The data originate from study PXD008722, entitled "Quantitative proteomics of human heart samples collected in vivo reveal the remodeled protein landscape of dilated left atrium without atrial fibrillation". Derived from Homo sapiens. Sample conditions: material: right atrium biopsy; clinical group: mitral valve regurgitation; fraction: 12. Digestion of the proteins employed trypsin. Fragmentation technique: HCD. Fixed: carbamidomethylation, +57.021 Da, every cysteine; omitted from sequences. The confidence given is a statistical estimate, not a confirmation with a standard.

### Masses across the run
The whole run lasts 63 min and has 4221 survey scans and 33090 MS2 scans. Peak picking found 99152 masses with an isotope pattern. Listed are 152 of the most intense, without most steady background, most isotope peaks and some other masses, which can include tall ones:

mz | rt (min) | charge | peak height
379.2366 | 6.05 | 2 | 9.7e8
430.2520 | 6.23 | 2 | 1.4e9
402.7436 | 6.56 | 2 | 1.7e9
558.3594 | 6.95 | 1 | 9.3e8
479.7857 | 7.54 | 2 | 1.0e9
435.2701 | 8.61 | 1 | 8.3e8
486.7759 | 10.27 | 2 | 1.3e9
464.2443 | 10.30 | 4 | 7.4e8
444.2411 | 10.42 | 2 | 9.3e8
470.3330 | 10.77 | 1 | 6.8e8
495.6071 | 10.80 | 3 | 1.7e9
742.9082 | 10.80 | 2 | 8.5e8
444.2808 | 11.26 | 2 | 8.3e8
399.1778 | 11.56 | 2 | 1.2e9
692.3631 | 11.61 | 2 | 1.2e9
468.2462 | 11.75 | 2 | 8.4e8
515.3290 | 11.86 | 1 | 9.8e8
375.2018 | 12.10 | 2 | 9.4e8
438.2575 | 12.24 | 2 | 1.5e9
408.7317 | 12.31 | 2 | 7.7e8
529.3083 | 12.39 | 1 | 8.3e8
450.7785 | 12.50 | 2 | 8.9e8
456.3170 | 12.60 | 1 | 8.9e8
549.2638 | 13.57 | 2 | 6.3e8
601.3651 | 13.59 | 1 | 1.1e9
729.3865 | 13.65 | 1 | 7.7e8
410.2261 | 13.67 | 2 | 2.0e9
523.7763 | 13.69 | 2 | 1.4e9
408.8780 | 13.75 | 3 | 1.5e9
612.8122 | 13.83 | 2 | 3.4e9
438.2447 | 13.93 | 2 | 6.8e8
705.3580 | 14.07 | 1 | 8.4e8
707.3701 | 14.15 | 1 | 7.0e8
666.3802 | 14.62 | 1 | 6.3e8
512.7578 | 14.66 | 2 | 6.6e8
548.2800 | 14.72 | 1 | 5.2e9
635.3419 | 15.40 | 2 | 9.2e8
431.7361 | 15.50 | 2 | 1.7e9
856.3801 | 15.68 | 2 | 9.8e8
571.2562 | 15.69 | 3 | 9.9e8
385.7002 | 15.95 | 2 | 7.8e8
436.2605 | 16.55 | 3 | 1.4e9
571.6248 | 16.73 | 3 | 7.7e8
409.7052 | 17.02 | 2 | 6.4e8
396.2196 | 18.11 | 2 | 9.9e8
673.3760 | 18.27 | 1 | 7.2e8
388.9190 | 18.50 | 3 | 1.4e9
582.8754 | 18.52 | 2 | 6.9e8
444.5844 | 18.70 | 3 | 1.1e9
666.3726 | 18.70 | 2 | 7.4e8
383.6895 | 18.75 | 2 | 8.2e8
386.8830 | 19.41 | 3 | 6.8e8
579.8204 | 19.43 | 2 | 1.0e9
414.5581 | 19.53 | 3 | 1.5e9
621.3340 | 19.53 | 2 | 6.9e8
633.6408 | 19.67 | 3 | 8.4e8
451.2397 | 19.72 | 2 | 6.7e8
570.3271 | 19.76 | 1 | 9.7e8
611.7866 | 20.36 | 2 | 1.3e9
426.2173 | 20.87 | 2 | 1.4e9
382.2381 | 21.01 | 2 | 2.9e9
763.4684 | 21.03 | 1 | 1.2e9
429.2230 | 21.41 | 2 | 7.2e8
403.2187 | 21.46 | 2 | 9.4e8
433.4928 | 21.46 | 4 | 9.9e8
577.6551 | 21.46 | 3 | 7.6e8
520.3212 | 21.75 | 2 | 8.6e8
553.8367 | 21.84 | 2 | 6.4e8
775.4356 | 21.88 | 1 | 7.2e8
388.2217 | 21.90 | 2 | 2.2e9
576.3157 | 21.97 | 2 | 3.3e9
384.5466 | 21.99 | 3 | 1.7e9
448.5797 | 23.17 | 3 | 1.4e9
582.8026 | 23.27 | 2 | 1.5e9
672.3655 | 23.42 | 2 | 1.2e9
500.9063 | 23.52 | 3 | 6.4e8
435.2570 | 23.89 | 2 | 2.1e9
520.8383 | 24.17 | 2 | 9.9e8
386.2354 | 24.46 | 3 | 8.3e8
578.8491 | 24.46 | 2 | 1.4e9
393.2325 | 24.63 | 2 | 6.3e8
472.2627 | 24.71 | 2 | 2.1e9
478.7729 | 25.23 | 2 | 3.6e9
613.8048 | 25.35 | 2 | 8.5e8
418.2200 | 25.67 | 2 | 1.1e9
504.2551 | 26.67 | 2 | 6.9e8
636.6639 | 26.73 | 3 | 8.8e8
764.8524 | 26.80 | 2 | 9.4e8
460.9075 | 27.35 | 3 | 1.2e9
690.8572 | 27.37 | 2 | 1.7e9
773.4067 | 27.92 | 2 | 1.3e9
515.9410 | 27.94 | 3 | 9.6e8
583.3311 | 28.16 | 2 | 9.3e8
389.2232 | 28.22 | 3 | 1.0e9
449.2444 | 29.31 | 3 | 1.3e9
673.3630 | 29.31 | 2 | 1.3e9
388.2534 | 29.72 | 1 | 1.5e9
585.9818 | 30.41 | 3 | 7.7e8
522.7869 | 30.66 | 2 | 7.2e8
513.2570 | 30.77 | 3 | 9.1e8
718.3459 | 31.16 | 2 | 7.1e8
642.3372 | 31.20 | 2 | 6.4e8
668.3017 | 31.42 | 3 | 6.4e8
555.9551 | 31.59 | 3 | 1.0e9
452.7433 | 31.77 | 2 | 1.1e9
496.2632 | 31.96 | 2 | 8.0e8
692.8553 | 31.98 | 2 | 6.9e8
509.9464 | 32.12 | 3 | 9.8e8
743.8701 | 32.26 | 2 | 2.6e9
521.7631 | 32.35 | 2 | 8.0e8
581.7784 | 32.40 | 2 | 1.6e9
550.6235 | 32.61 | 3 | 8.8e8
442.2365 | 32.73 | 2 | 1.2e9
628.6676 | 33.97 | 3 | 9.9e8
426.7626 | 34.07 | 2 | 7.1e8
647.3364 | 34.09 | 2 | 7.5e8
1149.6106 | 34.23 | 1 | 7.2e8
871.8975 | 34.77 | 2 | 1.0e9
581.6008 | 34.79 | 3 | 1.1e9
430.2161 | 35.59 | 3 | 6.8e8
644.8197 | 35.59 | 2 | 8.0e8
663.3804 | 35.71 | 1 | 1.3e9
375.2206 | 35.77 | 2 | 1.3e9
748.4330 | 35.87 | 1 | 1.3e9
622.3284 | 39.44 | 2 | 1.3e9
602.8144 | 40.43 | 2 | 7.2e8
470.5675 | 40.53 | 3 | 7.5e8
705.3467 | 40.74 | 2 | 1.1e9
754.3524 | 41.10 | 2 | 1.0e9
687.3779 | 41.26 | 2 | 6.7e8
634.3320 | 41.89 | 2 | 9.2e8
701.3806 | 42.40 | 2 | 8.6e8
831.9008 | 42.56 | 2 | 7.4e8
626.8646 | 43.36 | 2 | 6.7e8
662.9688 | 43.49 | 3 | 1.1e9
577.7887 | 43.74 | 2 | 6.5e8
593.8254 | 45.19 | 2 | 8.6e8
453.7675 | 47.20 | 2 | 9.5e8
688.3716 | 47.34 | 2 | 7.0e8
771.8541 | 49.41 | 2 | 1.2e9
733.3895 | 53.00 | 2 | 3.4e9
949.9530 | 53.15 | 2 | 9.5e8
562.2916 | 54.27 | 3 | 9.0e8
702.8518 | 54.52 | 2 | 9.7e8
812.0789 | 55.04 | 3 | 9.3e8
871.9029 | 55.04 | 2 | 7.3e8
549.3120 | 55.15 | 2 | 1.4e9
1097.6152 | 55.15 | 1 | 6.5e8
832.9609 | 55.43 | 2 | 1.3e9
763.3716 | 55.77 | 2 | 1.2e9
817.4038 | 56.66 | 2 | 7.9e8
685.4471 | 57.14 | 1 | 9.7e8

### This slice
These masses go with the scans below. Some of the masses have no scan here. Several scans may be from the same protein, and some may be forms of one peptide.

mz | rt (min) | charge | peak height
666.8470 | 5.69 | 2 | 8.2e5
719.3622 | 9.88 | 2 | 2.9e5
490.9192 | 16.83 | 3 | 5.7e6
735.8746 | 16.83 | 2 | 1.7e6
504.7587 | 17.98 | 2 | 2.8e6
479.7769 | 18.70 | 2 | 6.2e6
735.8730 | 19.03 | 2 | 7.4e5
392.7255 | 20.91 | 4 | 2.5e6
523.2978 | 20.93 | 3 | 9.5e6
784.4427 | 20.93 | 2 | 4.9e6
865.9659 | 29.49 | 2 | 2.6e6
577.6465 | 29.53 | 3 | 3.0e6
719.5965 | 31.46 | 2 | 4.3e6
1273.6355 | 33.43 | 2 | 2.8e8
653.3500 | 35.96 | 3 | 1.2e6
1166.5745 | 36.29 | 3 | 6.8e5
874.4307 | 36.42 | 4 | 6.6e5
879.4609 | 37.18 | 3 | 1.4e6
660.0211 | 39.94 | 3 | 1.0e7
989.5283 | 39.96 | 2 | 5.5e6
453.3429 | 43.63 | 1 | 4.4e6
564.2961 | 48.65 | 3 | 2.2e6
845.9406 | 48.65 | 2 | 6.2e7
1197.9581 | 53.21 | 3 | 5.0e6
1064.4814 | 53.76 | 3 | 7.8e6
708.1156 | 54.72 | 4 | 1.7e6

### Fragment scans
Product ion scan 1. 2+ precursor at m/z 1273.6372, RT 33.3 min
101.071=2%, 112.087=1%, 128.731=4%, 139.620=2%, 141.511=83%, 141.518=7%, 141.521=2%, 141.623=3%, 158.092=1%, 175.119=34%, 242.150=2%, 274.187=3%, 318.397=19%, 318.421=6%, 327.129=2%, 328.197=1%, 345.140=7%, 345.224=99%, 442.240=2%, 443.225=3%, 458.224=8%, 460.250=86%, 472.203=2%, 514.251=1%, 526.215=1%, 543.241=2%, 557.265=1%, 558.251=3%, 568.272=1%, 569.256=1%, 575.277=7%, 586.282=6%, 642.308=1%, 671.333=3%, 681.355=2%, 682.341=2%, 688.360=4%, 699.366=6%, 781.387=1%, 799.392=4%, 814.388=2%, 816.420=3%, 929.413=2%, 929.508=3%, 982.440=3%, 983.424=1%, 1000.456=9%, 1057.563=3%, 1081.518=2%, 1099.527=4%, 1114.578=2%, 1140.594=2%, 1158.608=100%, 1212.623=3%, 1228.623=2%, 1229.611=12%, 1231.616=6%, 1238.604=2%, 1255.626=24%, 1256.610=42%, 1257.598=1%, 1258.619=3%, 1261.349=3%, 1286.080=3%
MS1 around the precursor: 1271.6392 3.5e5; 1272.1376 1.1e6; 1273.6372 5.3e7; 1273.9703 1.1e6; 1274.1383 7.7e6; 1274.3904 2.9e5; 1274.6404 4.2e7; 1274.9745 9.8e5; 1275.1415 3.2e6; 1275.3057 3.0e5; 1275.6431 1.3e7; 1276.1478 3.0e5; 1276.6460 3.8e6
Assigned peaks: no assignments
First choice: unassigned

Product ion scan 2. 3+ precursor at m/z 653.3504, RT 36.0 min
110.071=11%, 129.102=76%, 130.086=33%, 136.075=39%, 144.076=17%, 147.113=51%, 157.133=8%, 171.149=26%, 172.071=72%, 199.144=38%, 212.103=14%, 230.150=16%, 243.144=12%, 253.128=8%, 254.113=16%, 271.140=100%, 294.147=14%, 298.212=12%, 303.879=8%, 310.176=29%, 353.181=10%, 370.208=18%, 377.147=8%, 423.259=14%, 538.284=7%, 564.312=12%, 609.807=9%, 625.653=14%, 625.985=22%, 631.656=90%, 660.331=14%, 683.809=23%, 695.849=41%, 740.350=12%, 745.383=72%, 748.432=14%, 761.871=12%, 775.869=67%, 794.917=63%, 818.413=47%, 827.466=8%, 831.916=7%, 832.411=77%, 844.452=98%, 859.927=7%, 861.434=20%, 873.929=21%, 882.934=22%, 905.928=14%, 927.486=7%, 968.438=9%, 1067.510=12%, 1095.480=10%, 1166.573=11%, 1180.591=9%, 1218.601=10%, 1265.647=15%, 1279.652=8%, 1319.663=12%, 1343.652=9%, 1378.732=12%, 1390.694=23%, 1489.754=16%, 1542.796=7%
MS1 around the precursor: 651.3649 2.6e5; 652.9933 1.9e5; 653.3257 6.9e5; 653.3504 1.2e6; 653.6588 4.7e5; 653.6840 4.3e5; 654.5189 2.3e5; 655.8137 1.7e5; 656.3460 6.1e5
Assigned peaks:
* 147.113 = y1 +K
* 310.176 = y2 +Y
* 423.259 = y3 +L
* 538.284 = y4 +D
* 861.434 = y7 +PPE
* 1218.601 = y10 +SNR
* 609.807 = y10^2+
* 1319.663 = y11 +T
* 660.331 = y11^2+
* 1390.694 = y12 +A
* 695.849 = y12^2+
* 1489.754 = y13 +V
* 745.383 = y13^2+
* 794.917 = y14^2+ +V
* 844.452 = y15^2+ +V
* 172.071 = b2 +NG
* 271.140 = b3 +V
* 370.208 = b4 +V
* 827.466 = b9
* 129.102 = y1-H2O
* 130.086 = y1-NH3
* 253.128 = b3-H2O
* 254.113 = b3-NH3
* 353.181 = b4-NH3
* 144.076 = a2
* 243.144 = a3
* 171.149 = int. VV-CO
* 199.144 = int. VV
* 298.212 = int. VVV
* 136.075 = Imm-Y
First choice: NGVVVVATSNRPPEDLYK [0.99]
Source protein: AFG1-like ATPase (AFG1L, Q8WV93)

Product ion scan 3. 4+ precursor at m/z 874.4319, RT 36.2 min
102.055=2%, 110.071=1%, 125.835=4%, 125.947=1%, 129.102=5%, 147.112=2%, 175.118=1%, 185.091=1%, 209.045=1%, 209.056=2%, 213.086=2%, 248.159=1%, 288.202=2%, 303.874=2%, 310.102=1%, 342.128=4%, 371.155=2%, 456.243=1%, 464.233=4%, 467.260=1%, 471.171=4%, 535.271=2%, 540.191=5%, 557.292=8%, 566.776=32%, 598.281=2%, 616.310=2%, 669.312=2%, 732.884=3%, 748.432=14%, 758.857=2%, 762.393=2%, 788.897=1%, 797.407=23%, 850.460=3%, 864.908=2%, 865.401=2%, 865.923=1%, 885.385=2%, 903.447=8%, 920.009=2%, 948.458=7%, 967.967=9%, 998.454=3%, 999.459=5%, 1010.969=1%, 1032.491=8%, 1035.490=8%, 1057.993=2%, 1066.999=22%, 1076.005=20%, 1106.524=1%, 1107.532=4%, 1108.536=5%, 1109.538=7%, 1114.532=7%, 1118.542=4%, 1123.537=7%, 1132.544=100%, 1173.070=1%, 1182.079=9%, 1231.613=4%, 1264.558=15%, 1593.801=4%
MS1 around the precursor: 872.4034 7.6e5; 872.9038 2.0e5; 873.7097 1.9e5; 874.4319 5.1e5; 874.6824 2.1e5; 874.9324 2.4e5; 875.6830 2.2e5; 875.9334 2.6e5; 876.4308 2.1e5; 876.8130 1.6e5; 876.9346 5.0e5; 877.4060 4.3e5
Assigned peaks:
* 147.112 = y1 +K
* 248.159 = y2 +T
* 464.233 = y4 +SE
* 535.271 = y5 +A
* 762.393 = y7 +NL
* 948.458 = y9 +GE
* 1035.490 = y10 +S
* 1132.544 = y11 +P
* 566.776 = y11^2+
* 1231.613 = y12 +V
* 616.310 = y12^2+
* 456.243 = b4
* 557.292 = b5 +T
* 850.460 = b8 +PPV
* 732.884 = b13^2+
* 1593.801 = b14 +E
* 797.407 = b14^2+
* 903.447 = b16^2+ +PD
* 967.967 = b17^2+ +E
* 1032.491 = b18^2+ +E
* 1076.005 = b19^2+ +S
* 1182.079 = b21^2+ +LV
* 129.102 = y1-H2O
* 1114.532 = y11-H2O
* 788.897 = b14-NH3^2+
* 1066.999 = b19-H2O^2+
* 1123.537 = b20-H2O^2+
* 1173.070 = b21-H2O^2+
* 185.091 = int. PS
* 213.086 = int. PD
* 342.128 = int. EPD
* 371.155 = int. PSGE
* 471.171 = int. EPDE
* 598.281 = int. PSGENL
* 102.055 = Imm-E
First choice: KPTETPPVKETQQEPDEESLVPSGENLASETK [0.99]
Source protein: Transforming acidic coiled-coil-containing protein 2 (TACC2, O95359)

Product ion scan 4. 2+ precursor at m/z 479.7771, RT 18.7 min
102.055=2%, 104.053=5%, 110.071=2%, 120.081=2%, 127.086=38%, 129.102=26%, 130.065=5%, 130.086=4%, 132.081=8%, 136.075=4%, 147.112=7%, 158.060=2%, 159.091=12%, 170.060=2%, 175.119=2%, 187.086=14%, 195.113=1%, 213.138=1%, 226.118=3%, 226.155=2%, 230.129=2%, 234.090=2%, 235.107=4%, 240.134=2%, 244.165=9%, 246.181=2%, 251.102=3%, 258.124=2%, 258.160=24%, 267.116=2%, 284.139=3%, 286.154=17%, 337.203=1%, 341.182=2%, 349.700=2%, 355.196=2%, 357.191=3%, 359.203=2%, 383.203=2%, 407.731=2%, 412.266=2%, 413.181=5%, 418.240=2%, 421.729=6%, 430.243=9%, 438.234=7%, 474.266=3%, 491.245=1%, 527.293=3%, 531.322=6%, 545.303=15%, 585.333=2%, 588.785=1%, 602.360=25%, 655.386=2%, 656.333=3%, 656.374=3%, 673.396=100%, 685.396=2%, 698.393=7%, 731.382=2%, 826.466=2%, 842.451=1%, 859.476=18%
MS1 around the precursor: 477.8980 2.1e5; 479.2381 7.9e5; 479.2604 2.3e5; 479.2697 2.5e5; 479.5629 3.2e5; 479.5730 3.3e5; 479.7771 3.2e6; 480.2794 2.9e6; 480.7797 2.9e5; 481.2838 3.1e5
Assigned peaks:
* 147.112 = y1 +K
* 418.240 = y3 +RD
* 531.322 = y4 +I
* 602.360 = y5 +A
* 673.396 = y6 +A
* 337.203 = y6^2+
* 859.476 = y7 +W
* 430.243 = y7^2+
* 286.154 = b2 +VW
* 357.191 = b3 +A
* 129.102 = y1-H2O
* 130.086 = y1-NH3
* 585.333 = y5-NH3
* 655.386 = y6-H2O
* 656.374 = y6-NH3
* 842.451 = y7-NH3
* 421.729 = y7-NH3^2+
* 258.160 = a2
* 230.129 = int. WA-CO
* 258.124 = int. WA
* 412.266 = int. AAIR
* 159.091 = Imm-W
First choice: VWAAIRDK [0.99]
Source protein: Glucosidase 2 subunit beta (PRKCSH, P14314)

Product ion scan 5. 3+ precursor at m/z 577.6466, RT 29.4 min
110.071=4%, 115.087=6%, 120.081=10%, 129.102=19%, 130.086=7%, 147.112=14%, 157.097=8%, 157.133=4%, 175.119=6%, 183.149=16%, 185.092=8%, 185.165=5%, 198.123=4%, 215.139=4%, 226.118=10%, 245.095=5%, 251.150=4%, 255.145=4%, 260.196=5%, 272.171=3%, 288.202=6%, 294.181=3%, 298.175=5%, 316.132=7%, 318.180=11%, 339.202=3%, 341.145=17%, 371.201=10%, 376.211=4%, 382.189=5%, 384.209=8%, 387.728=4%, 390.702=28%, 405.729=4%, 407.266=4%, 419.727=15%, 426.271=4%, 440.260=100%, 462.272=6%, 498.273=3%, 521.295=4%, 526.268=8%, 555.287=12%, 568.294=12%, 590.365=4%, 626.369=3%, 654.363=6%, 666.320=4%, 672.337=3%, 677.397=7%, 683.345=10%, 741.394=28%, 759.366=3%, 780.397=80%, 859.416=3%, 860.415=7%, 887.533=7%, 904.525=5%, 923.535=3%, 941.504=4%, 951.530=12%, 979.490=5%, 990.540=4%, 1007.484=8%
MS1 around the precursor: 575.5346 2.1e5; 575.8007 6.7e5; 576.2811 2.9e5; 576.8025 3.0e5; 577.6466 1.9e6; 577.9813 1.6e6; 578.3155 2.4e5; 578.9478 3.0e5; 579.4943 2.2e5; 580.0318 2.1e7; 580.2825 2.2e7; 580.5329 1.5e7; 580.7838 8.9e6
Assigned peaks:
* 175.119 = y1 +R
* 272.171 = y2 +P
* 440.260 = y4 +PA
* 555.287 = y5 +D
* 683.345 = y6 +Q
* 780.397 = y7 +P
* 390.702 = y7^2+
* 990.540 = y9 +PI
* 185.092 = b2 +SP
* 298.175 = b3 +L
* 426.271 = b4 +K
* 741.394 = b7 +PM[+15.9949]A
* 371.201 = b7^2+
* 419.727 = b8^2+ +P
* 951.530 = b9 +I
* 255.145 = y2-NH3
* 666.320 = y6-NH3
* 382.189 = y7-NH3^2+
* 677.397 = b7-CH4SO
* 887.533 = b9-CH4SO
* 157.097 = a2
* 923.535 = a9
* 198.123 = int. PQ-CO
* 226.118 = int. PQ
* 245.095 = int. PM[+15.9949]
* 316.132 = int. PM[+15.9949]A
* 339.202 = int. IPQ
* 341.145 = int. PQD
* 526.268 = int. PM[+15.9949]API
* 654.363 = int. PLKPM[+15.9949]A
First choice: SPLKPM[+15.9949]APIPQDPAPR [0.99]
Source protein: Transforming acidic coiled-coil-containing protein 2 (TACC2, O95359)

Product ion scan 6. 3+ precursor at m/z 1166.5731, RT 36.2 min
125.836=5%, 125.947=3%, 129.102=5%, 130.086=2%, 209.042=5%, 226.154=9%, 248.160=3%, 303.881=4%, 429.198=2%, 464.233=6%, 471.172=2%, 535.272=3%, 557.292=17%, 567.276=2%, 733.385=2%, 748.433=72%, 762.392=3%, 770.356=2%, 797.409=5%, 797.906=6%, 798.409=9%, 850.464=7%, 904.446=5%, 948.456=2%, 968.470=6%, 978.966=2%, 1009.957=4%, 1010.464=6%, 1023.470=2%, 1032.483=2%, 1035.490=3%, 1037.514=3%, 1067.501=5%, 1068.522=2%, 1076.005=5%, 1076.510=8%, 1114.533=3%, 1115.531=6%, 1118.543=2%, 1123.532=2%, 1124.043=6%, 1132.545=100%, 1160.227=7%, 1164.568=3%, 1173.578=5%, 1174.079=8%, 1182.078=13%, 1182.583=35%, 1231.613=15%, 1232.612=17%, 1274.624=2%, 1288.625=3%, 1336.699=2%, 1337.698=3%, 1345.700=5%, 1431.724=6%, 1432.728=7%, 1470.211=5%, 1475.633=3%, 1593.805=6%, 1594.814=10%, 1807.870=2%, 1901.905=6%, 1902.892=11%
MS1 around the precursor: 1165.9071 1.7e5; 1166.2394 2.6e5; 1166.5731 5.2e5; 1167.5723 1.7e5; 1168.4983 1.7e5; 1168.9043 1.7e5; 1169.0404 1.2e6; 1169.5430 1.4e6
Assigned peaks:
* 248.160 = y2 +TK
* 464.233 = y4 +SE
* 535.272 = y5 +A
* 762.392 = y7 +NL
* 948.456 = y9 +GE
* 1035.490 = y10 +S
* 1132.545 = y11 +P
* 1231.613 = y12 +V
* 1431.724 = y14 +SL
* 1901.905 = y18
* 226.154 = b2 +KP
* 557.292 = b5 +TET
* 850.464 = b8 +PPV
* 1336.699 = b12
* 1593.805 = b14 +QE
* 797.409 = b14^2+
* 1032.483 = b18^2+
* 1076.005 = b19^2+ +S
* 1182.078 = b21^2+ +LV
* 129.102 = y1-H2O
* 130.086 = y1-NH3
* 1114.533 = y11-H2O
* 733.385 = b7-H2O
* 1067.501 = b19-NH3^2+
* 1123.532 = b20-H2O^2+
* 1124.043 = b20-NH3^2+
* 1173.578 = b21-NH3^2+
* 429.198 = int. PTET
* 471.172 = int. EPDE
* 797.906 = b14^2+ isotope
* 798.409 = b14^2+ 2nd isotope
* 1076.510 = b19^2+ isotope
* 1115.531 = y11-H2O isotope
* 1174.079 = b21-NH3^2+ isotope
* 1182.583 = b21^2+ isotope
* 1232.612 = y12 isotope
* 1337.698 = b12 isotope
* 1432.728 = y14 isotope
* 1594.814 = b14 isotope
First choice: KPTETPPVKETQQEPDEESLVPSGENLASETK via the M+3 peak [0.90]
Source protein: Transforming acidic coiled-coil-containing protein 2 (TACC2, O95359)

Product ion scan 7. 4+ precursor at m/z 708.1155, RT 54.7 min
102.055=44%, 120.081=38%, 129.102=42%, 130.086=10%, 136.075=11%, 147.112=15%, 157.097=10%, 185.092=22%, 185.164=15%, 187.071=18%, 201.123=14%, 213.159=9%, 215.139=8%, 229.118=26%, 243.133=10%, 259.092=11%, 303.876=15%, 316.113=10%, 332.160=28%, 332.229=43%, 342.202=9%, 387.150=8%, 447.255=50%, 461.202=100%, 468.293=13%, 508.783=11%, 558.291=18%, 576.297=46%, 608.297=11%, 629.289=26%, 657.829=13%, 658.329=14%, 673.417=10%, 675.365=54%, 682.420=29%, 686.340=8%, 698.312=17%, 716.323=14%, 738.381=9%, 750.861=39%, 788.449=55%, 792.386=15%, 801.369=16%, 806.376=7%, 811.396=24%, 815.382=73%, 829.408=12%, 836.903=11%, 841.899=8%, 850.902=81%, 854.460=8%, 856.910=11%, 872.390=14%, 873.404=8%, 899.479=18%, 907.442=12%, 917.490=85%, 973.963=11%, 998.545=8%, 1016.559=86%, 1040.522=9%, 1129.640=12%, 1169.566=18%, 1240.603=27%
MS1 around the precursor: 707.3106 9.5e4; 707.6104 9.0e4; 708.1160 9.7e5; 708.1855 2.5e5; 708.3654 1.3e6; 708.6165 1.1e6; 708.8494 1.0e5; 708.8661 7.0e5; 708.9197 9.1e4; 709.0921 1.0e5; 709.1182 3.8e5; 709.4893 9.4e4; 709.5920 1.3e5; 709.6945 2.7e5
Assigned peaks: no assignments
First choice: unknown

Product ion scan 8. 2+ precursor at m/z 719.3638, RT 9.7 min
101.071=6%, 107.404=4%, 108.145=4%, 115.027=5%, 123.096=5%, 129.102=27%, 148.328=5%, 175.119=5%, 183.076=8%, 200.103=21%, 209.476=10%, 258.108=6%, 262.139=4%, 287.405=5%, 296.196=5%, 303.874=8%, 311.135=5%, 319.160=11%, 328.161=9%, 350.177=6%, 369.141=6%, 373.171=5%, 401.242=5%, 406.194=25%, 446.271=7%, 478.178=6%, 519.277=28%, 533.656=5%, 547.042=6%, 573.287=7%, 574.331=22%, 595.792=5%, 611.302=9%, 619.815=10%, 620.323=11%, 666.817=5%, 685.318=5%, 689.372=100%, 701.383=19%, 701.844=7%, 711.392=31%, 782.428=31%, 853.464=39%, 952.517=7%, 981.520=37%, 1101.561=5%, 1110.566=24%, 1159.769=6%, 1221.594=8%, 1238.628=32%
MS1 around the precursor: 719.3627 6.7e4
Assigned peaks:
* 175.119 = y1 +R
* 446.271 = y4 +ASL
* 574.331 = y5 +Q
* 711.392 = y6 +H
* 782.428 = y7 +A
* 853.464 = y8 +A
* 981.520 = y9 +Q
* 1110.566 = y10 +E
* 1238.628 = y11 +Q
* 619.815 = y11^2+
* 200.103 = b2 +AQ
* 328.161 = b3 +Q
* 1221.594 = y11-NH3
* 611.302 = y11-NH3^2+
* 183.076 = b2-NH3
* 311.135 = b3-NH3
* 258.108 = int. QE
* 101.071 = Imm-Q
First choice: AQQEQAAHQASLR [0.99]
Source protein: Transforming acidic coiled-coil-containing protein 2 (TACC2, O95359)

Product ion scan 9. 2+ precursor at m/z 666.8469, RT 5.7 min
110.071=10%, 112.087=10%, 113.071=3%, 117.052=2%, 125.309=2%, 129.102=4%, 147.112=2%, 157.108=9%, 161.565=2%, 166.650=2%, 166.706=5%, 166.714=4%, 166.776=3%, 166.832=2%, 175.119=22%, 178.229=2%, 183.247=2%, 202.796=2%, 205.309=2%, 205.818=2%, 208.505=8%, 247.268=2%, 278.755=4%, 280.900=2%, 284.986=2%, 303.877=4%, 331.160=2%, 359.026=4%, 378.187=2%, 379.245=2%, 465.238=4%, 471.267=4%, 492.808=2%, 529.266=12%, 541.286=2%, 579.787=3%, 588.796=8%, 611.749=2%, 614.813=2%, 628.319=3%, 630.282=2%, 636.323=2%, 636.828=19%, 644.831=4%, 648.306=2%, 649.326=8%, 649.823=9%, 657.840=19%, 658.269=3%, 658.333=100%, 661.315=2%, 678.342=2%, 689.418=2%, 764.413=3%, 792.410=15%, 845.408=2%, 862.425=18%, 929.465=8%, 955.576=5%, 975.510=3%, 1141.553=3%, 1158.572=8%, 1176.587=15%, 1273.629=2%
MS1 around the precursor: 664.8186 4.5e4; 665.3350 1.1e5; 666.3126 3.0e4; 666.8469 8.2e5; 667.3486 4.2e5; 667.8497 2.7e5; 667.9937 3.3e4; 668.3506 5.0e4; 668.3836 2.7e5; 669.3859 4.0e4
Assigned peaks:
* 175.119 = y1 +R
* 541.286 = y4 +HQT
* 678.342 = y5 +H
* 862.425 = y7 +PS
* 975.510 = y8 +L
* 1176.587 = y11 +GGS
* 588.796 = y11^2+
* 471.267 = b5
* 792.410 = b8 +PSH
* 929.465 = b9 +H
* 465.238 = b9^2+
* 529.266 = b10^2+ +Q
* 1158.572 = b11 +T
* 579.787 = b11^2+
* 157.108 = y1-H2O
* 661.315 = y5-NH3
* 845.408 = y7-NH3
* 1141.553 = b11-NH3
* 764.413 = a8
* 657.840 = parent-H2O^2+
* 658.333 = parent-NH3^2+
* 110.071 = Imm-H
* 112.087 = Imm-R-NH3
First choice: RGGSLPSHHQTR [0.99]
Source protein: Basement membrane-specific heparan sulfate proteoglycan core protein (HSPG2, P98160)

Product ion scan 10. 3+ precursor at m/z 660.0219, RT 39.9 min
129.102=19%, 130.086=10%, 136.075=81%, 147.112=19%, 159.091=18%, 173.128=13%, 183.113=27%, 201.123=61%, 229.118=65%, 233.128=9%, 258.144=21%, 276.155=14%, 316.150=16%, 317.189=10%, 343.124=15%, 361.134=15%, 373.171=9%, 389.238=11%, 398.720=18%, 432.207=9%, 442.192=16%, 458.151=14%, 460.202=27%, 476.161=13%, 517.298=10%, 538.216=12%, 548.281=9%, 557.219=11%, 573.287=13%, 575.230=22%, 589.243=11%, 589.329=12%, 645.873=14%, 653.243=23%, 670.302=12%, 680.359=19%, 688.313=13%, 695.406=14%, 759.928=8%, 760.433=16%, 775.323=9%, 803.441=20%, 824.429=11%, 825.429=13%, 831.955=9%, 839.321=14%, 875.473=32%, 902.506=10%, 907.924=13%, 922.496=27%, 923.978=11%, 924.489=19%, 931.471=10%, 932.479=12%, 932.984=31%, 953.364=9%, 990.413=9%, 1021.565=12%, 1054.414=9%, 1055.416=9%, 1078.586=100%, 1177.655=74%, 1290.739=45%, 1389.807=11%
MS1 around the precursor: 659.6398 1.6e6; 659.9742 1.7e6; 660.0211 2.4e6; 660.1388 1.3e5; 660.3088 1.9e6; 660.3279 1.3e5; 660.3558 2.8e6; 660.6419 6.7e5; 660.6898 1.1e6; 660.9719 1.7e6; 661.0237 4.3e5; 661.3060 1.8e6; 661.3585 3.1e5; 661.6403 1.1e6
Assigned peaks:
* 147.112 = y1 +K
* 276.155 = y2 +E
* 389.238 = y3 +L
* 517.298 = y4 +Q
* 680.359 = y5 +Y
* 922.496 = y7 +NK
* 1021.565 = y8 +V
* 1078.586 = y9 +G
* 1177.655 = y10 +V
* 589.329 = y10^2+
* 1290.739 = y11 +I
* 645.873 = y11^2+
* 1389.807 = y12 +V
* 695.406 = y12^2+
* 759.928 = y13^2+ +E
* 803.441 = y14^2+ +S
* 831.955 = y15^2+ +G
* 875.473 = y16^2+ +S
* 932.984 = y17^2+ +D
* 229.118 = b2 +ID
* 316.150 = b3 +S
* 373.171 = b4 +G
* 460.202 = b5 +S
* 589.243 = b6 +E
* 688.313 = b7 +V
* 129.102 = y1-H2O
* 130.086 = y1-NH3
* 258.144 = y2-H2O
* 923.978 = y17-H2O^2+
* 442.192 = b5-H2O
* 670.302 = b7-H2O
* 201.123 = a2
* 432.207 = a5
* 361.134 = int. SGSE
* 136.075 = Imm-Y
First choice: IDSGSEVIVGVNKYQLEK [0.99]
Source protein: Methylmalonyl-CoA mutase, mitochondrial (MMUT, P22033)

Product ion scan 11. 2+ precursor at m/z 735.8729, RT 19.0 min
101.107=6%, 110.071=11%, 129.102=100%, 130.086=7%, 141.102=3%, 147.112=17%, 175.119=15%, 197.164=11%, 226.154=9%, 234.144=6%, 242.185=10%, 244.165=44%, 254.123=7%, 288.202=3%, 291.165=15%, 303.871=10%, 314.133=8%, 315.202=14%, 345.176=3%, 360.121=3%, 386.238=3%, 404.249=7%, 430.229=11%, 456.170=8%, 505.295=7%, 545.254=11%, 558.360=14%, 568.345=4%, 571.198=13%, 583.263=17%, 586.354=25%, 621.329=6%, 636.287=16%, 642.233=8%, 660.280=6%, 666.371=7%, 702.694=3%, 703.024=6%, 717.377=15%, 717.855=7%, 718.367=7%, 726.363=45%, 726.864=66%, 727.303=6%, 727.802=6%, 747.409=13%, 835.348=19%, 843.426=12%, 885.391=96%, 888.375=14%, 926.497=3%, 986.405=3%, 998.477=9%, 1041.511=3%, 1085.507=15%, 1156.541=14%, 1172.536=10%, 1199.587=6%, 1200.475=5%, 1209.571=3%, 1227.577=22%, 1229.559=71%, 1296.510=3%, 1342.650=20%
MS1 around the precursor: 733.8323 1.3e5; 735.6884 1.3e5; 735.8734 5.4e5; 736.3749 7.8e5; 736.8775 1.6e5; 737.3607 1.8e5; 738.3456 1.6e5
Assigned peaks:
* 147.112 = y1 +K
* 244.165 = y2 +P
* 315.202 = y3 +A
* 430.229 = y4 +D
* 545.254 = y5 +D
* 660.280 = y6 +D
* 885.391 = y8 +PQ
* 998.477 = y9 +L
* 1085.507 = y10 +S
* 1172.536 = y11 +S
* 1229.559 = y12 +G
* 1342.650 = y13 +I
* 242.185 = b2 +KI
* 386.238 = b4 +GS
* 586.354 = b6 +SL
* 926.497 = b9 +PQD
* 1041.511 = b10 +D
* 1156.541 = b11 +D
* 1227.577 = b12 +A
* 129.102 = y1-H2O
* 130.086 = y1-NH3
* 226.154 = y2-H2O
* 568.345 = b6-H2O
* 1209.571 = b12-H2O
* 101.107 = a1
* 558.360 = a6
* 1199.587 = a12
* 726.864 = parent-H2O^2+
* 345.176 = int. IGSS
* 456.170 = int. PQDD
* 571.198 = int. PQDDD
* 642.233 = int. PQDDDA
First choice: KIGSSLPQDDDAPK [0.99]
Source protein: Transforming acidic coiled-coil-containing protein 2 (TACC2, O95359)

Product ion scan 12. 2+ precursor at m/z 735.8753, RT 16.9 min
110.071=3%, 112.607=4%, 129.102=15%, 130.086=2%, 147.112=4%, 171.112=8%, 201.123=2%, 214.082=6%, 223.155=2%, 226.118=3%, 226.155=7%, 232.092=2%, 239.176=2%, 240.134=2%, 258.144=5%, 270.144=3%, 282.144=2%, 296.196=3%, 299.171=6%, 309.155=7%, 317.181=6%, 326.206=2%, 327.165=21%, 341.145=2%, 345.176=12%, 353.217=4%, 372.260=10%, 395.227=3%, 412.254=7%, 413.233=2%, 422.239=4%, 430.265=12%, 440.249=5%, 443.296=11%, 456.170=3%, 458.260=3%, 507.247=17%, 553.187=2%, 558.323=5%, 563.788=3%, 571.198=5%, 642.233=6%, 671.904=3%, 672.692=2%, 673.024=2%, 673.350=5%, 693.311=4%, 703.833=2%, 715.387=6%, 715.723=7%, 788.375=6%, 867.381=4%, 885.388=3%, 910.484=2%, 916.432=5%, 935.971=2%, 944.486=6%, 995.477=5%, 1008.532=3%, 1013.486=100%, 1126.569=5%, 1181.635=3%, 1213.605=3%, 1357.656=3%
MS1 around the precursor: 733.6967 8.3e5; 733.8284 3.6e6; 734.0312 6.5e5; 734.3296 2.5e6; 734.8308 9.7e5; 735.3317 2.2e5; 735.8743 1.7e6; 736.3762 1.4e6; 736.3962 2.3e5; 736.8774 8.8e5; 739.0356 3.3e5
Assigned peaks:
* 147.112 = y1 +K
* 372.260 = y3 +PK
* 443.296 = y4 +A
* 558.323 = y5 +D
* 673.350 = y6 +D
* 788.375 = y7 +D
* 916.432 = y8 +Q
* 1013.486 = y9 +P
* 507.247 = y9^2+
* 1126.569 = y10 +L
* 563.788 = y10^2+
* 1213.605 = y11 +S
* 1357.656 = y13 +GS
* 171.112 = b2 +IG
* 258.144 = b3 +S
* 345.176 = b4 +S
* 458.260 = b5 +L
* 129.102 = y1-H2O
* 130.086 = y1-NH3
* 995.477 = y9-H2O
* 240.134 = b3-H2O
* 327.165 = b4-H2O
* 440.249 = b5-H2O
* 317.181 = a4
* 430.265 = a5
* 201.123 = int. SL
* 214.082 = int. GSS-H2O
* 226.118 = int. PQ
* 226.155 = int. PK
* 232.092 = int. GSS
* 341.145 = int. PQD
* 456.170 = int. PQDD
* 571.198 = int. PQDDD
* 642.233 = int. PQDDDA
First choice: IGSSLPQDDDAPKK [0.99]
Source protein: Transforming acidic coiled-coil-containing protein 2 (TACC2, O95359)

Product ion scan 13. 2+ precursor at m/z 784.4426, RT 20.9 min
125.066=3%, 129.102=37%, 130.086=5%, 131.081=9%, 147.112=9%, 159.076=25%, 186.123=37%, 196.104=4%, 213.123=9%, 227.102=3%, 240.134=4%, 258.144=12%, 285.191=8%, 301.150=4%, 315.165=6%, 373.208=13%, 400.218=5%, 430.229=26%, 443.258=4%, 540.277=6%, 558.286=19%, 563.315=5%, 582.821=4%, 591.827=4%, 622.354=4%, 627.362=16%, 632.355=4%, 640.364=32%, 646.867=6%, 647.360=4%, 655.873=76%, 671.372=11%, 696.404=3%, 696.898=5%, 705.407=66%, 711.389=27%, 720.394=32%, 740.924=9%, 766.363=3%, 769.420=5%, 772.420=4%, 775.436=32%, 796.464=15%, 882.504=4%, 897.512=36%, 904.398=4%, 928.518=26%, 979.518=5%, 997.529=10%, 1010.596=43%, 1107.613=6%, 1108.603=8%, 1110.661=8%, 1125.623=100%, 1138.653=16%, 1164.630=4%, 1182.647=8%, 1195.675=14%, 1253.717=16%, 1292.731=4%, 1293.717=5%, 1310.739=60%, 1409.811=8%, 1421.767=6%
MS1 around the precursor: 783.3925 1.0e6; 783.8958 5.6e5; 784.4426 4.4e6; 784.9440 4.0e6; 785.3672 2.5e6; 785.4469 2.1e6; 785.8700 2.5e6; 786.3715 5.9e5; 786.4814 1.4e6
Assigned peaks:
* 147.112 = y1 +K
* 373.208 = y3 +PE
* 430.229 = y4 +G
* 640.364 = y6 +PL
* 796.464 = y7 +R
* 897.512 = y8 +T
* 1010.596 = y9 +L
* 1125.623 = y10 +D
* 563.315 = y10^2+
* 1253.717 = y11 +K
* 627.362 = y11^2+
* 1310.739 = y12 +G
* 655.873 = y12^2+
* 1409.811 = y13 +V
* 705.407 = y13^2+
* 740.924 = y14^2+ +A
* 159.076 = b2 +SA
* 258.144 = b3 +V
* 315.165 = b4 +G
* 443.258 = b5 +K
* 558.286 = b6 +D
* 671.372 = b7 +L
* 772.420 = b8 +T
* 928.518 = b9 +R
* 1138.653 = b11 +PL
* 1195.675 = b12 +G
* 1292.731 = b13 +P
* 646.867 = b13^2+
* 1421.767 = b14 +E
* 711.389 = b14^2+
* 129.102 = y1-H2O
* 130.086 = y1-NH3
* 622.354 = y6-H2O
* 1107.613 = y10-H2O
* 1108.603 = y10-NH3
* 1293.717 = y12-NH3
* 647.360 = y12-NH3^2+
* 696.404 = y13-H2O^2+
* 696.898 = y13-NH3^2+
* 240.134 = b3-H2O
* 540.277 = b6-H2O
* 131.081 = a2
* 1110.661 = a11
* 775.436 = parent-H2O^2+
* 186.123 = int. GK
* 227.102 = int. PE
* 285.191 = int. VGK
* 301.150 = int. GKD
* 400.218 = int. VGKD
First choice: SAVGKDLTRPLGPEK [0.99]
Source protein: Transforming acidic coiled-coil-containing protein 2 (TACC2, O95359)

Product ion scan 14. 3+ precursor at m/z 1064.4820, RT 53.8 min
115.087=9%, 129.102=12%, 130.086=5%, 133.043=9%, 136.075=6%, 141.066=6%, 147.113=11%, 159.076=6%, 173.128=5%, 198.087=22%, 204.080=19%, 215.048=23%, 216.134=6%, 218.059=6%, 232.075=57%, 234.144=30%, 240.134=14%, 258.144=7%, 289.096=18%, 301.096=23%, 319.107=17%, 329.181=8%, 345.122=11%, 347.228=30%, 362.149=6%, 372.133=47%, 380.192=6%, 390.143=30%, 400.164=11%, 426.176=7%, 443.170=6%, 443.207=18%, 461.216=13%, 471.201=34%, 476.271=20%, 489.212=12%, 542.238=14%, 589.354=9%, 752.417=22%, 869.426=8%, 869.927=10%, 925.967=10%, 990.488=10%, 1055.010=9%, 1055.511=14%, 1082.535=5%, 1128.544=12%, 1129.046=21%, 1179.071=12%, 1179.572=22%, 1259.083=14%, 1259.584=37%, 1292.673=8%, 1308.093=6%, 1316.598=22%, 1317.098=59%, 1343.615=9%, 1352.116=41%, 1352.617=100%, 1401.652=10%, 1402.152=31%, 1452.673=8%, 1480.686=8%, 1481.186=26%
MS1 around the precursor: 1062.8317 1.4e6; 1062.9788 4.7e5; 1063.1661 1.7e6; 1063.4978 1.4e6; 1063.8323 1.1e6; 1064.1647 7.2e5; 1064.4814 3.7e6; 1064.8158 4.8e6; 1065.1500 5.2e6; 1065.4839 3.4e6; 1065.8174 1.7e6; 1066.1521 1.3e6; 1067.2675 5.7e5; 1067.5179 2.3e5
Assigned peaks:
* 147.113 = y1 +K
* 234.144 = y2 +S
* 347.228 = y3 +L
* 476.271 = y4 +E
* 589.354 = y5 +L
* 752.417 = y6 +Y
* 1082.535 = y10
* 1292.673 = y12 +PL
* 869.426 = y15^2+ +CER
* 925.967 = y16^2+ +L
* 990.488 = y17^2+ +E
* 1055.010 = y18^2+ +E
* 1128.544 = y19^2+ +F
* 1179.071 = y20^2+ +T
* 1259.083 = y21^2+ +C
* 1316.598 = y22^2+ +D
* 1352.116 = y23^2+ +A
* 1401.652 = y24^2+ +V
* 1480.686 = y26^2+ +GT
* 232.075 = b2 +AC
* 289.096 = b3 +G
* 390.143 = b4 +T
* 489.212 = b5 +V
* 129.102 = y1-H2O
* 130.086 = y1-NH3
* 216.134 = y2-H2O
* 1308.093 = y22-NH3^2+
* 372.133 = b4-H2O
* 471.201 = b5-H2O
* 542.238 = b6-H2O
* 204.080 = a2
* 362.149 = a4
* 461.216 = a5
* 141.066 = int. GT-H2O
* 159.076 = int. GT
* 218.059 = int. CG
* 240.134 = int. GTV-H2O
* 258.144 = int. GTV
* 301.096 = int. CGT-H2O
* 319.107 = int. CGT
* 329.181 = int. GTVA
* 133.043 = Imm-C(cam)
* 136.075 = Imm-Y
* 869.927 = y15^2+ isotope
* 1055.511 = y18^2+ isotope
* 1129.046 = y19^2+ isotope
* 1179.572 = y20^2+ isotope
* 1259.584 = y21^2+ isotope
* 1317.098 = y22^2+ isotope
* 1352.617 = y23^2+ isotope
* 1402.152 = y24^2+ isotope
* 1481.186 = y26^2+ isotope
First choice: ACGTVADCTFEELCERPLGASDYLELSK [0.99]
Source protein: AFG1-like ATPase (AFG1L, Q8WV93)

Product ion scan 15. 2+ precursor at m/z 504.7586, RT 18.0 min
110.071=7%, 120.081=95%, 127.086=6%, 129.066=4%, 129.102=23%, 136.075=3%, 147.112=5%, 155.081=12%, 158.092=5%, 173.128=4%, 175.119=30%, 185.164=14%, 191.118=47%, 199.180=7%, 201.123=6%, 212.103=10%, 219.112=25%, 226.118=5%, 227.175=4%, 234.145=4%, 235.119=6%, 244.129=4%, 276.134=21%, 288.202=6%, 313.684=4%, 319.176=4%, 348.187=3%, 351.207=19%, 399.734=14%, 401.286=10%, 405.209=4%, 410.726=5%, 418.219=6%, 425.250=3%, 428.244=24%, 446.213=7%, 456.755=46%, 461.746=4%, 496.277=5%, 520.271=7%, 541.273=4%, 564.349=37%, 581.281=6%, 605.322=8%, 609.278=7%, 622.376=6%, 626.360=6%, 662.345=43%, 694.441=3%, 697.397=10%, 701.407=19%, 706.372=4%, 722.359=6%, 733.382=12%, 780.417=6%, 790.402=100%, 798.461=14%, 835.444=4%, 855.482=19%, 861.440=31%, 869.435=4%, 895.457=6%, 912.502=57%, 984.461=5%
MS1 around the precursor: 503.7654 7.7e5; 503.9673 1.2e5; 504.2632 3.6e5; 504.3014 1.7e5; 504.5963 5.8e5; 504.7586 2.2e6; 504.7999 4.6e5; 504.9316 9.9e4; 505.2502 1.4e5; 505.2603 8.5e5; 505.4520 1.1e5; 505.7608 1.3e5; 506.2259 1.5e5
Assigned peaks:
* 175.119 = y1 +R
* 405.209 = y3 +TE
* 605.322 = y5 +VT
* 662.345 = y6 +G
* 733.382 = y7 +A
* 790.402 = y8 +G
* 861.440 = y9 +A
* 219.112 = b2 +FA
* 276.134 = b3 +G
* 158.092 = y1-NH3
* 191.118 = a2
* 129.066 = int. AG
* 173.128 = int. VT-CO
* 201.123 = int. VT
* 120.081 = Imm-F
First choice: FAGAGVTTER [0.99]
Source protein: Myeloid cell surface antigen CD33 (CD33, P20138)

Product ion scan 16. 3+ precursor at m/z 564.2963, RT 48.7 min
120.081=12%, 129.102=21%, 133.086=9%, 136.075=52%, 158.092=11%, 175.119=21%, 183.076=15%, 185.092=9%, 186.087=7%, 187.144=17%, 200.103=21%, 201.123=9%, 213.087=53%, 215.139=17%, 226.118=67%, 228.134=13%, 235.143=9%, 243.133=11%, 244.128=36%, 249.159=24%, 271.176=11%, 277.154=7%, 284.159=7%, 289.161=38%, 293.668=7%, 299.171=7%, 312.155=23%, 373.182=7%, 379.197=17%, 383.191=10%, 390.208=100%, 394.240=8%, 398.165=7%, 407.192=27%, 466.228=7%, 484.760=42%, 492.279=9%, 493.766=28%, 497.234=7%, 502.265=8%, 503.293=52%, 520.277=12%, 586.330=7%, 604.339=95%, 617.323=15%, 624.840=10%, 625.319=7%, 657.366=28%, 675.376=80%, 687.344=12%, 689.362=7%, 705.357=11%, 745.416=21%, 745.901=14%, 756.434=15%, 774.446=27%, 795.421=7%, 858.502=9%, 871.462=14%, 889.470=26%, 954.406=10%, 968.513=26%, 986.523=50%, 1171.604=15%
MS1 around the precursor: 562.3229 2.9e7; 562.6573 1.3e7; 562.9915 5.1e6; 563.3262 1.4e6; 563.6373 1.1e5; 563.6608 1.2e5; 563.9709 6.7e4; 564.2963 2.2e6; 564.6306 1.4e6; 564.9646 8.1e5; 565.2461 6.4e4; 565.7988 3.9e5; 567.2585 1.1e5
Assigned peaks:
* 175.119 = y1 +R
* 289.161 = y3 +GG
* 390.208 = y4 +T
* 503.293 = y5 +L
* 604.339 = y6 +T
* 675.376 = y7 +A
* 774.446 = y8 +V
* 889.470 = y9 +D
* 986.523 = y10 +P
* 493.766 = y10^2+
* 1171.604 = y13 +GGA
* 244.128 = b3 +GSV
* 407.192 = b4 +Y
* 520.277 = b5 +I
* 705.357 = b8 +GGA
* 158.092 = y1-NH3
* 373.182 = y4-NH3
* 586.330 = y6-H2O
* 293.668 = y6-H2O^2+
* 657.366 = y7-H2O
* 756.434 = y8-H2O
* 871.462 = y9-H2O
* 968.513 = y10-H2O
* 484.760 = y10-H2O^2+
* 226.118 = b3-H2O
* 502.265 = b5-H2O
* 687.344 = b8-H2O
* 379.197 = a4
* 492.279 = a5
* 185.092 = int. PD-CO
* 186.087 = int. GGA
* 187.144 = int. TL-CO
* 213.087 = int. PD
* 215.139 = int. TL
* 228.134 = int. IGG
* 249.159 = int. YI-CO
* 277.154 = int. YI
* 299.171 = int. IGGA
* 312.155 = int. PDV
* 383.191 = int. APDV
* 136.075 = Imm-Y
First choice: GSVYIGGAPDVATLTGGR [0.99]
Source protein: Basement membrane-specific heparan sulfate proteoglycan core protein (HSPG2, P98160)

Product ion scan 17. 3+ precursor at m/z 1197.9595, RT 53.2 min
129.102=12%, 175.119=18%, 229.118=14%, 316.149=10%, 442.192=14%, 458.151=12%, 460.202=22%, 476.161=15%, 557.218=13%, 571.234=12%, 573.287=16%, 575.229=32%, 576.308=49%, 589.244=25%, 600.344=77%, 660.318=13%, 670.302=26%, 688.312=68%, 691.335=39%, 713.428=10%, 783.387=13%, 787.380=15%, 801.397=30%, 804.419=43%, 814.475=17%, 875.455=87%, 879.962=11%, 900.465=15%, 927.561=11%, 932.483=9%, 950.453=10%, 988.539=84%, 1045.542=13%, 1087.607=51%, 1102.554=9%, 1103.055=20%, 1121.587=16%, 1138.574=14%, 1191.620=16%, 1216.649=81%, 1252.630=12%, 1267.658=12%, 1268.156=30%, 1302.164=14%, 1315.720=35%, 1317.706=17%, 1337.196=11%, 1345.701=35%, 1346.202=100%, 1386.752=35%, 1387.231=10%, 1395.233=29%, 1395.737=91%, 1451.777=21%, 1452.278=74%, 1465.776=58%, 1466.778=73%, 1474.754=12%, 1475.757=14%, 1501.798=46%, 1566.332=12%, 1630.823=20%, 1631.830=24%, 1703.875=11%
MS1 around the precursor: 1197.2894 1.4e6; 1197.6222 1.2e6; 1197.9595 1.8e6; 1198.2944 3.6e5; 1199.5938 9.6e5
Assigned peaks:
* 175.119 = y1 +R
* 576.308 = y5
* 691.335 = y6 +D
* 804.419 = y7 +I
* 875.455 = y8 +A
* 988.539 = y9 +L
* 1087.607 = y10 +V
* 1216.649 = y11 +E
* 1315.720 = y12 +V
* 1386.752 = y13 +A
* 1630.823 = y15 +ED
* 879.962 = y16^2+ +K
* 1268.156 = y22^2+
* 1346.202 = y24^2+ +GV
* 1395.737 = y25^2+ +V
* 1452.278 = y26^2+ +I
* 1566.332 = y28^2+ +EV
* 1121.587 = y31^3+ +SGS
* 229.118 = b2 +ID
* 316.149 = b3 +S
* 460.202 = b5 +GS
* 589.244 = b6 +E
* 688.312 = b7 +V
* 801.397 = b8 +I
* 900.465 = b9 +V
* 1703.875 = b16
* 1045.542 = b19^2+ +EKE
* 1103.055 = b20^2+ +D
* 1138.574 = b21^2+ +A
* 1252.630 = b23^2+ +VE
* 1302.164 = b24^2+ +V
* 1337.196 = y24-H2O^2+
* 442.192 = b5-H2O
* 571.234 = b6-H2O
* 670.302 = b7-H2O
* 783.387 = b8-H2O
* 660.318 = a7
* 1191.620 = parent-H2O^3+
* 1631.830 = y15 isotope
First choice: IDSGSEVIVGVN[+0.9840]KYQLEKEDAVEVLAIDNTSVR via the M+1 peak [0.60]; or IDSGSEVIVGVNKYQ[+0.9840]LEKEDAVEVLAIDNTSVR via the M+1 peak [0.15]; or IDSGSEVIVGVNKYQLEKEDAVEVLAIDNTSVR via the M+2 peak [0.10]
Either deamidation, or the instrument picked a heavier isotope.
Source protein: Methylmalonyl-CoA mutase, mitochondrial (MMUT, P22033)

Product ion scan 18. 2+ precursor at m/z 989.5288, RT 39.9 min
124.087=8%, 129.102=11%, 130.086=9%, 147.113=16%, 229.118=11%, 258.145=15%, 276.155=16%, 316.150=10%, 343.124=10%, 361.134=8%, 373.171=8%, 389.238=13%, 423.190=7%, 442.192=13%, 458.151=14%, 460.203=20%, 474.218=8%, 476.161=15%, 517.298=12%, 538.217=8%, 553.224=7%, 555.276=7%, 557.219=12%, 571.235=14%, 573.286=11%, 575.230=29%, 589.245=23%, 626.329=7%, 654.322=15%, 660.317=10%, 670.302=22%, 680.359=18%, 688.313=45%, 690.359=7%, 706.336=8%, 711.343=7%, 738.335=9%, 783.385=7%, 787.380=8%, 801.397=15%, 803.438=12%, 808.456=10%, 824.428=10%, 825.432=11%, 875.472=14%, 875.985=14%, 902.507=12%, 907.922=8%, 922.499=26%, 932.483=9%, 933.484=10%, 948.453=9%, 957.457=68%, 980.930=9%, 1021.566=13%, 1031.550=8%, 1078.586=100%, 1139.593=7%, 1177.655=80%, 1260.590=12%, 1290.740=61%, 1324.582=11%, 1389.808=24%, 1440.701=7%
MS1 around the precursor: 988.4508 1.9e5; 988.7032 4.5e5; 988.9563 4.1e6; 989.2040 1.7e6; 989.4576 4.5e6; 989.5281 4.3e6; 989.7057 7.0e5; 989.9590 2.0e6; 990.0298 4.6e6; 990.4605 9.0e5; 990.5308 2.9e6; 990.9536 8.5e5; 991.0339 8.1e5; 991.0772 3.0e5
Same neutral mass as scan 10, at another charge and at about the same time. Shared peaks include scan 10's y7, y8, y9, y10, y11, y12, y14^2+ and y16^2+.
Assigned peaks:
* 147.113 = y1 +K
* 276.155 = y2 +E
* 389.238 = y3 +L
* 517.298 = y4 +Q
* 680.359 = y5 +Y
* 808.456 = y6 +K
* 922.499 = y7 +N
* 1021.566 = y8 +V
* 1078.586 = y9 +G
* 1177.655 = y10 +V
* 1290.740 = y11 +I
* 1389.808 = y12 +V
* 803.438 = y14^2+ +SE
* 875.472 = y16^2+ +SG
* 229.118 = b2 +ID
* 316.150 = b3 +S
* 373.171 = b4 +G
* 460.203 = b5 +S
* 589.245 = b6 +E
* 688.313 = b7 +V
* 801.397 = b8 +I
* 129.102 = y1-H2O
* 130.086 = y1-NH3
* 258.145 = y2-H2O
* 442.192 = b5-H2O
* 571.235 = b6-H2O
* 670.302 = b7-H2O
* 783.385 = b8-H2O
* 660.317 = a7
* 361.134 = int. SGSE
First choice: IDSGSEVIVGVNKYQLEK [0.99]
Source protein: Methylmalonyl-CoA mutase, mitochondrial (MMUT, P22033)

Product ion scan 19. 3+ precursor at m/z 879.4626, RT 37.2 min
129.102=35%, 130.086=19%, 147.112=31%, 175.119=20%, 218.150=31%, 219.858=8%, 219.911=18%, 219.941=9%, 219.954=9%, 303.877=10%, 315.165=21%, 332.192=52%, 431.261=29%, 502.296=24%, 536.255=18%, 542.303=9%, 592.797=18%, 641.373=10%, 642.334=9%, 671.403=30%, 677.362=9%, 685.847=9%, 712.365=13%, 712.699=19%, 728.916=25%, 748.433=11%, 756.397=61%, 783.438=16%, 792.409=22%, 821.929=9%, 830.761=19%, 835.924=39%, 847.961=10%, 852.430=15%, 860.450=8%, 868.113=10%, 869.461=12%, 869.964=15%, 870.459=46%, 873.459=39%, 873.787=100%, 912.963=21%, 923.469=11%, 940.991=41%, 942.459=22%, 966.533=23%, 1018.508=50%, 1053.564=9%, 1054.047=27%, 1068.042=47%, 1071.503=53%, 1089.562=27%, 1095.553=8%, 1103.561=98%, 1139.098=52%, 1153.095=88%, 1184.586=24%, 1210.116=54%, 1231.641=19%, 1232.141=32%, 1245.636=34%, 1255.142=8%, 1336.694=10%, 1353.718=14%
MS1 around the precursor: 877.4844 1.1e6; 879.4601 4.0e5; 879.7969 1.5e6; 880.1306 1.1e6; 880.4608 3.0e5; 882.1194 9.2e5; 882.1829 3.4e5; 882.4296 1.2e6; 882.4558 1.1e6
Assigned peaks:
* 147.112 = y1 +K
* 218.150 = y2 +A
* 332.192 = y3 +N
* 431.261 = y4 +V
* 502.296 = y5 +A
* 966.533 = y10
* 1053.564 = y11 +S
* 1353.718 = y14 +SGR
* 677.362 = y14^2+
* 783.438 = y16^2+ +LV
* 847.961 = y17^2+ +E
* 940.991 = y19^2+ +GE
* 542.303 = b5
* 641.373 = b6 +V
* 756.397 = b7 +D
* 942.459 = b9 +GE
* 1071.503 = b10 +E
* 536.255 = b10^2+
* 1184.586 = b11 +L
* 592.797 = b11^2+
* 642.334 = b12^2+ +V
* 685.847 = b13^2+ +S
* 792.409 = b15^2+ +GR
* 835.924 = b16^2+ +S
* 912.963 = b18^2+ +PG
* 1018.508 = b20^2+ +PN
* 1068.042 = b21^2+ +V
* 1103.561 = b22^2+ +A
* 1153.095 = b23^2+ +V
* 1210.116 = b24^2+ +N
* 1245.636 = b25^2+ +A
* 129.102 = y1-H2O
* 130.086 = y1-NH3
* 315.165 = y3-NH3
* 1336.694 = y14-NH3
* 1231.641 = y25-H2O^2+
* 873.459 = parent-H2O^3+
* 873.787 = parent-NH3^3+
* 1232.141 = y25-H2O^2+ isotope
First choice: RGSIQVDGEELVSGRSPGPNVAVNAK [0.99]
Source protein: Basement membrane-specific heparan sulfate proteoglycan core protein (HSPG2, P98160)

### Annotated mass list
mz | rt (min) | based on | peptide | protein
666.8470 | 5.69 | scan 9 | RGGSLPSHHQTR | HSPG2
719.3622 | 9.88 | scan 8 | AQQEQAAHQASLR | TACC2
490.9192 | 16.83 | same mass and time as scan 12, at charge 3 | IGSSLPQDDDAPKK | TACC2
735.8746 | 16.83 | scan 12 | IGSSLPQDDDAPKK | TACC2
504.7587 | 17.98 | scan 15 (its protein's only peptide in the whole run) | FAGAGVTTER | CD33 (rests on one peptide)
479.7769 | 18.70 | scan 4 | VWAAIRDK | PRKCSH
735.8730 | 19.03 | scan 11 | KIGSSLPQDDDAPK | TACC2
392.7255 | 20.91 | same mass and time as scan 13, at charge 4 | SAVGKDLTRPLGPEK | TACC2
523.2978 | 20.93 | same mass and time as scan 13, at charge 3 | SAVGKDLTRPLGPEK | TACC2
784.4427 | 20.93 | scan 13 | SAVGKDLTRPLGPEK | TACC2
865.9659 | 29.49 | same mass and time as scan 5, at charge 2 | SPLKPM[+15.9949]APIPQDPAPR | TACC2
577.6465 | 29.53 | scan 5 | SPLKPM[+15.9949]APIPQDPAPR | TACC2
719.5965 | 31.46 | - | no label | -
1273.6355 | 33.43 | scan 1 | no label | -
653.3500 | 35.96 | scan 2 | NGVVVVATSNRPPEDLYK | AFG1L
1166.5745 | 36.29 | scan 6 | KPTETPPVKETQQEPDEESLVPSGENLASETK via the M+3 peak | TACC2
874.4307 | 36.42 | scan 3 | KPTETPPVKETQQEPDEESLVPSGENLASETK | TACC2
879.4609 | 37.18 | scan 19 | RGSIQVDGEELVSGRSPGPNVAVNAK | HSPG2
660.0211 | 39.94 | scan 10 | IDSGSEVIVGVNKYQLEK | MMUT
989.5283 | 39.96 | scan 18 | IDSGSEVIVGVNKYQLEK | MMUT
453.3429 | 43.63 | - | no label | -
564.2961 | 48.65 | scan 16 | GSVYIGGAPDVATLTGGR | HSPG2
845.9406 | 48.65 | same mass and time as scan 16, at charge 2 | GSVYIGGAPDVATLTGGR | HSPG2
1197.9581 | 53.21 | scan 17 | IDSGSEVIVGVN[+0.9840]KYQLEKEDAVEVLAIDNTSVR via the M+1 peak (uncertain) | MMUT
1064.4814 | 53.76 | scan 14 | ACGTVADCTFEELCERPLGASDYLELSK | AFG1L
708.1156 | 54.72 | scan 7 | no label | -

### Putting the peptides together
- Scans 2 and 14: 2 peptides of AFG1-like ATPase (AFG1L, Q8WV93). These scans cover residues 236-253 and 339-366 of its 481 residues.
- Scans 3, 5, 6, 8, 11, 12 and 13: 6 peptides of Transforming acidic coiled-coil-containing protein 2 (TACC2, O95359). These scans cover residues 269-284, 1436-1450, 2143-2174, 2530-2544 and 2899-2911 of its 2948 residues.
- Scans 9, 16 and 19: 3 peptides of Basement membrane-specific heparan sulfate proteoglycan core protein (HSPG2, P98160). These scans cover residues 2763-2774 and 4304-4347 of its 4391 residues.
- Scans 10, 17 and 18: 2 peptides of Methylmalonyl-CoA mutase, mitochondrial (MMUT, P22033). These scans cover residues 479-511 of its 750 residues.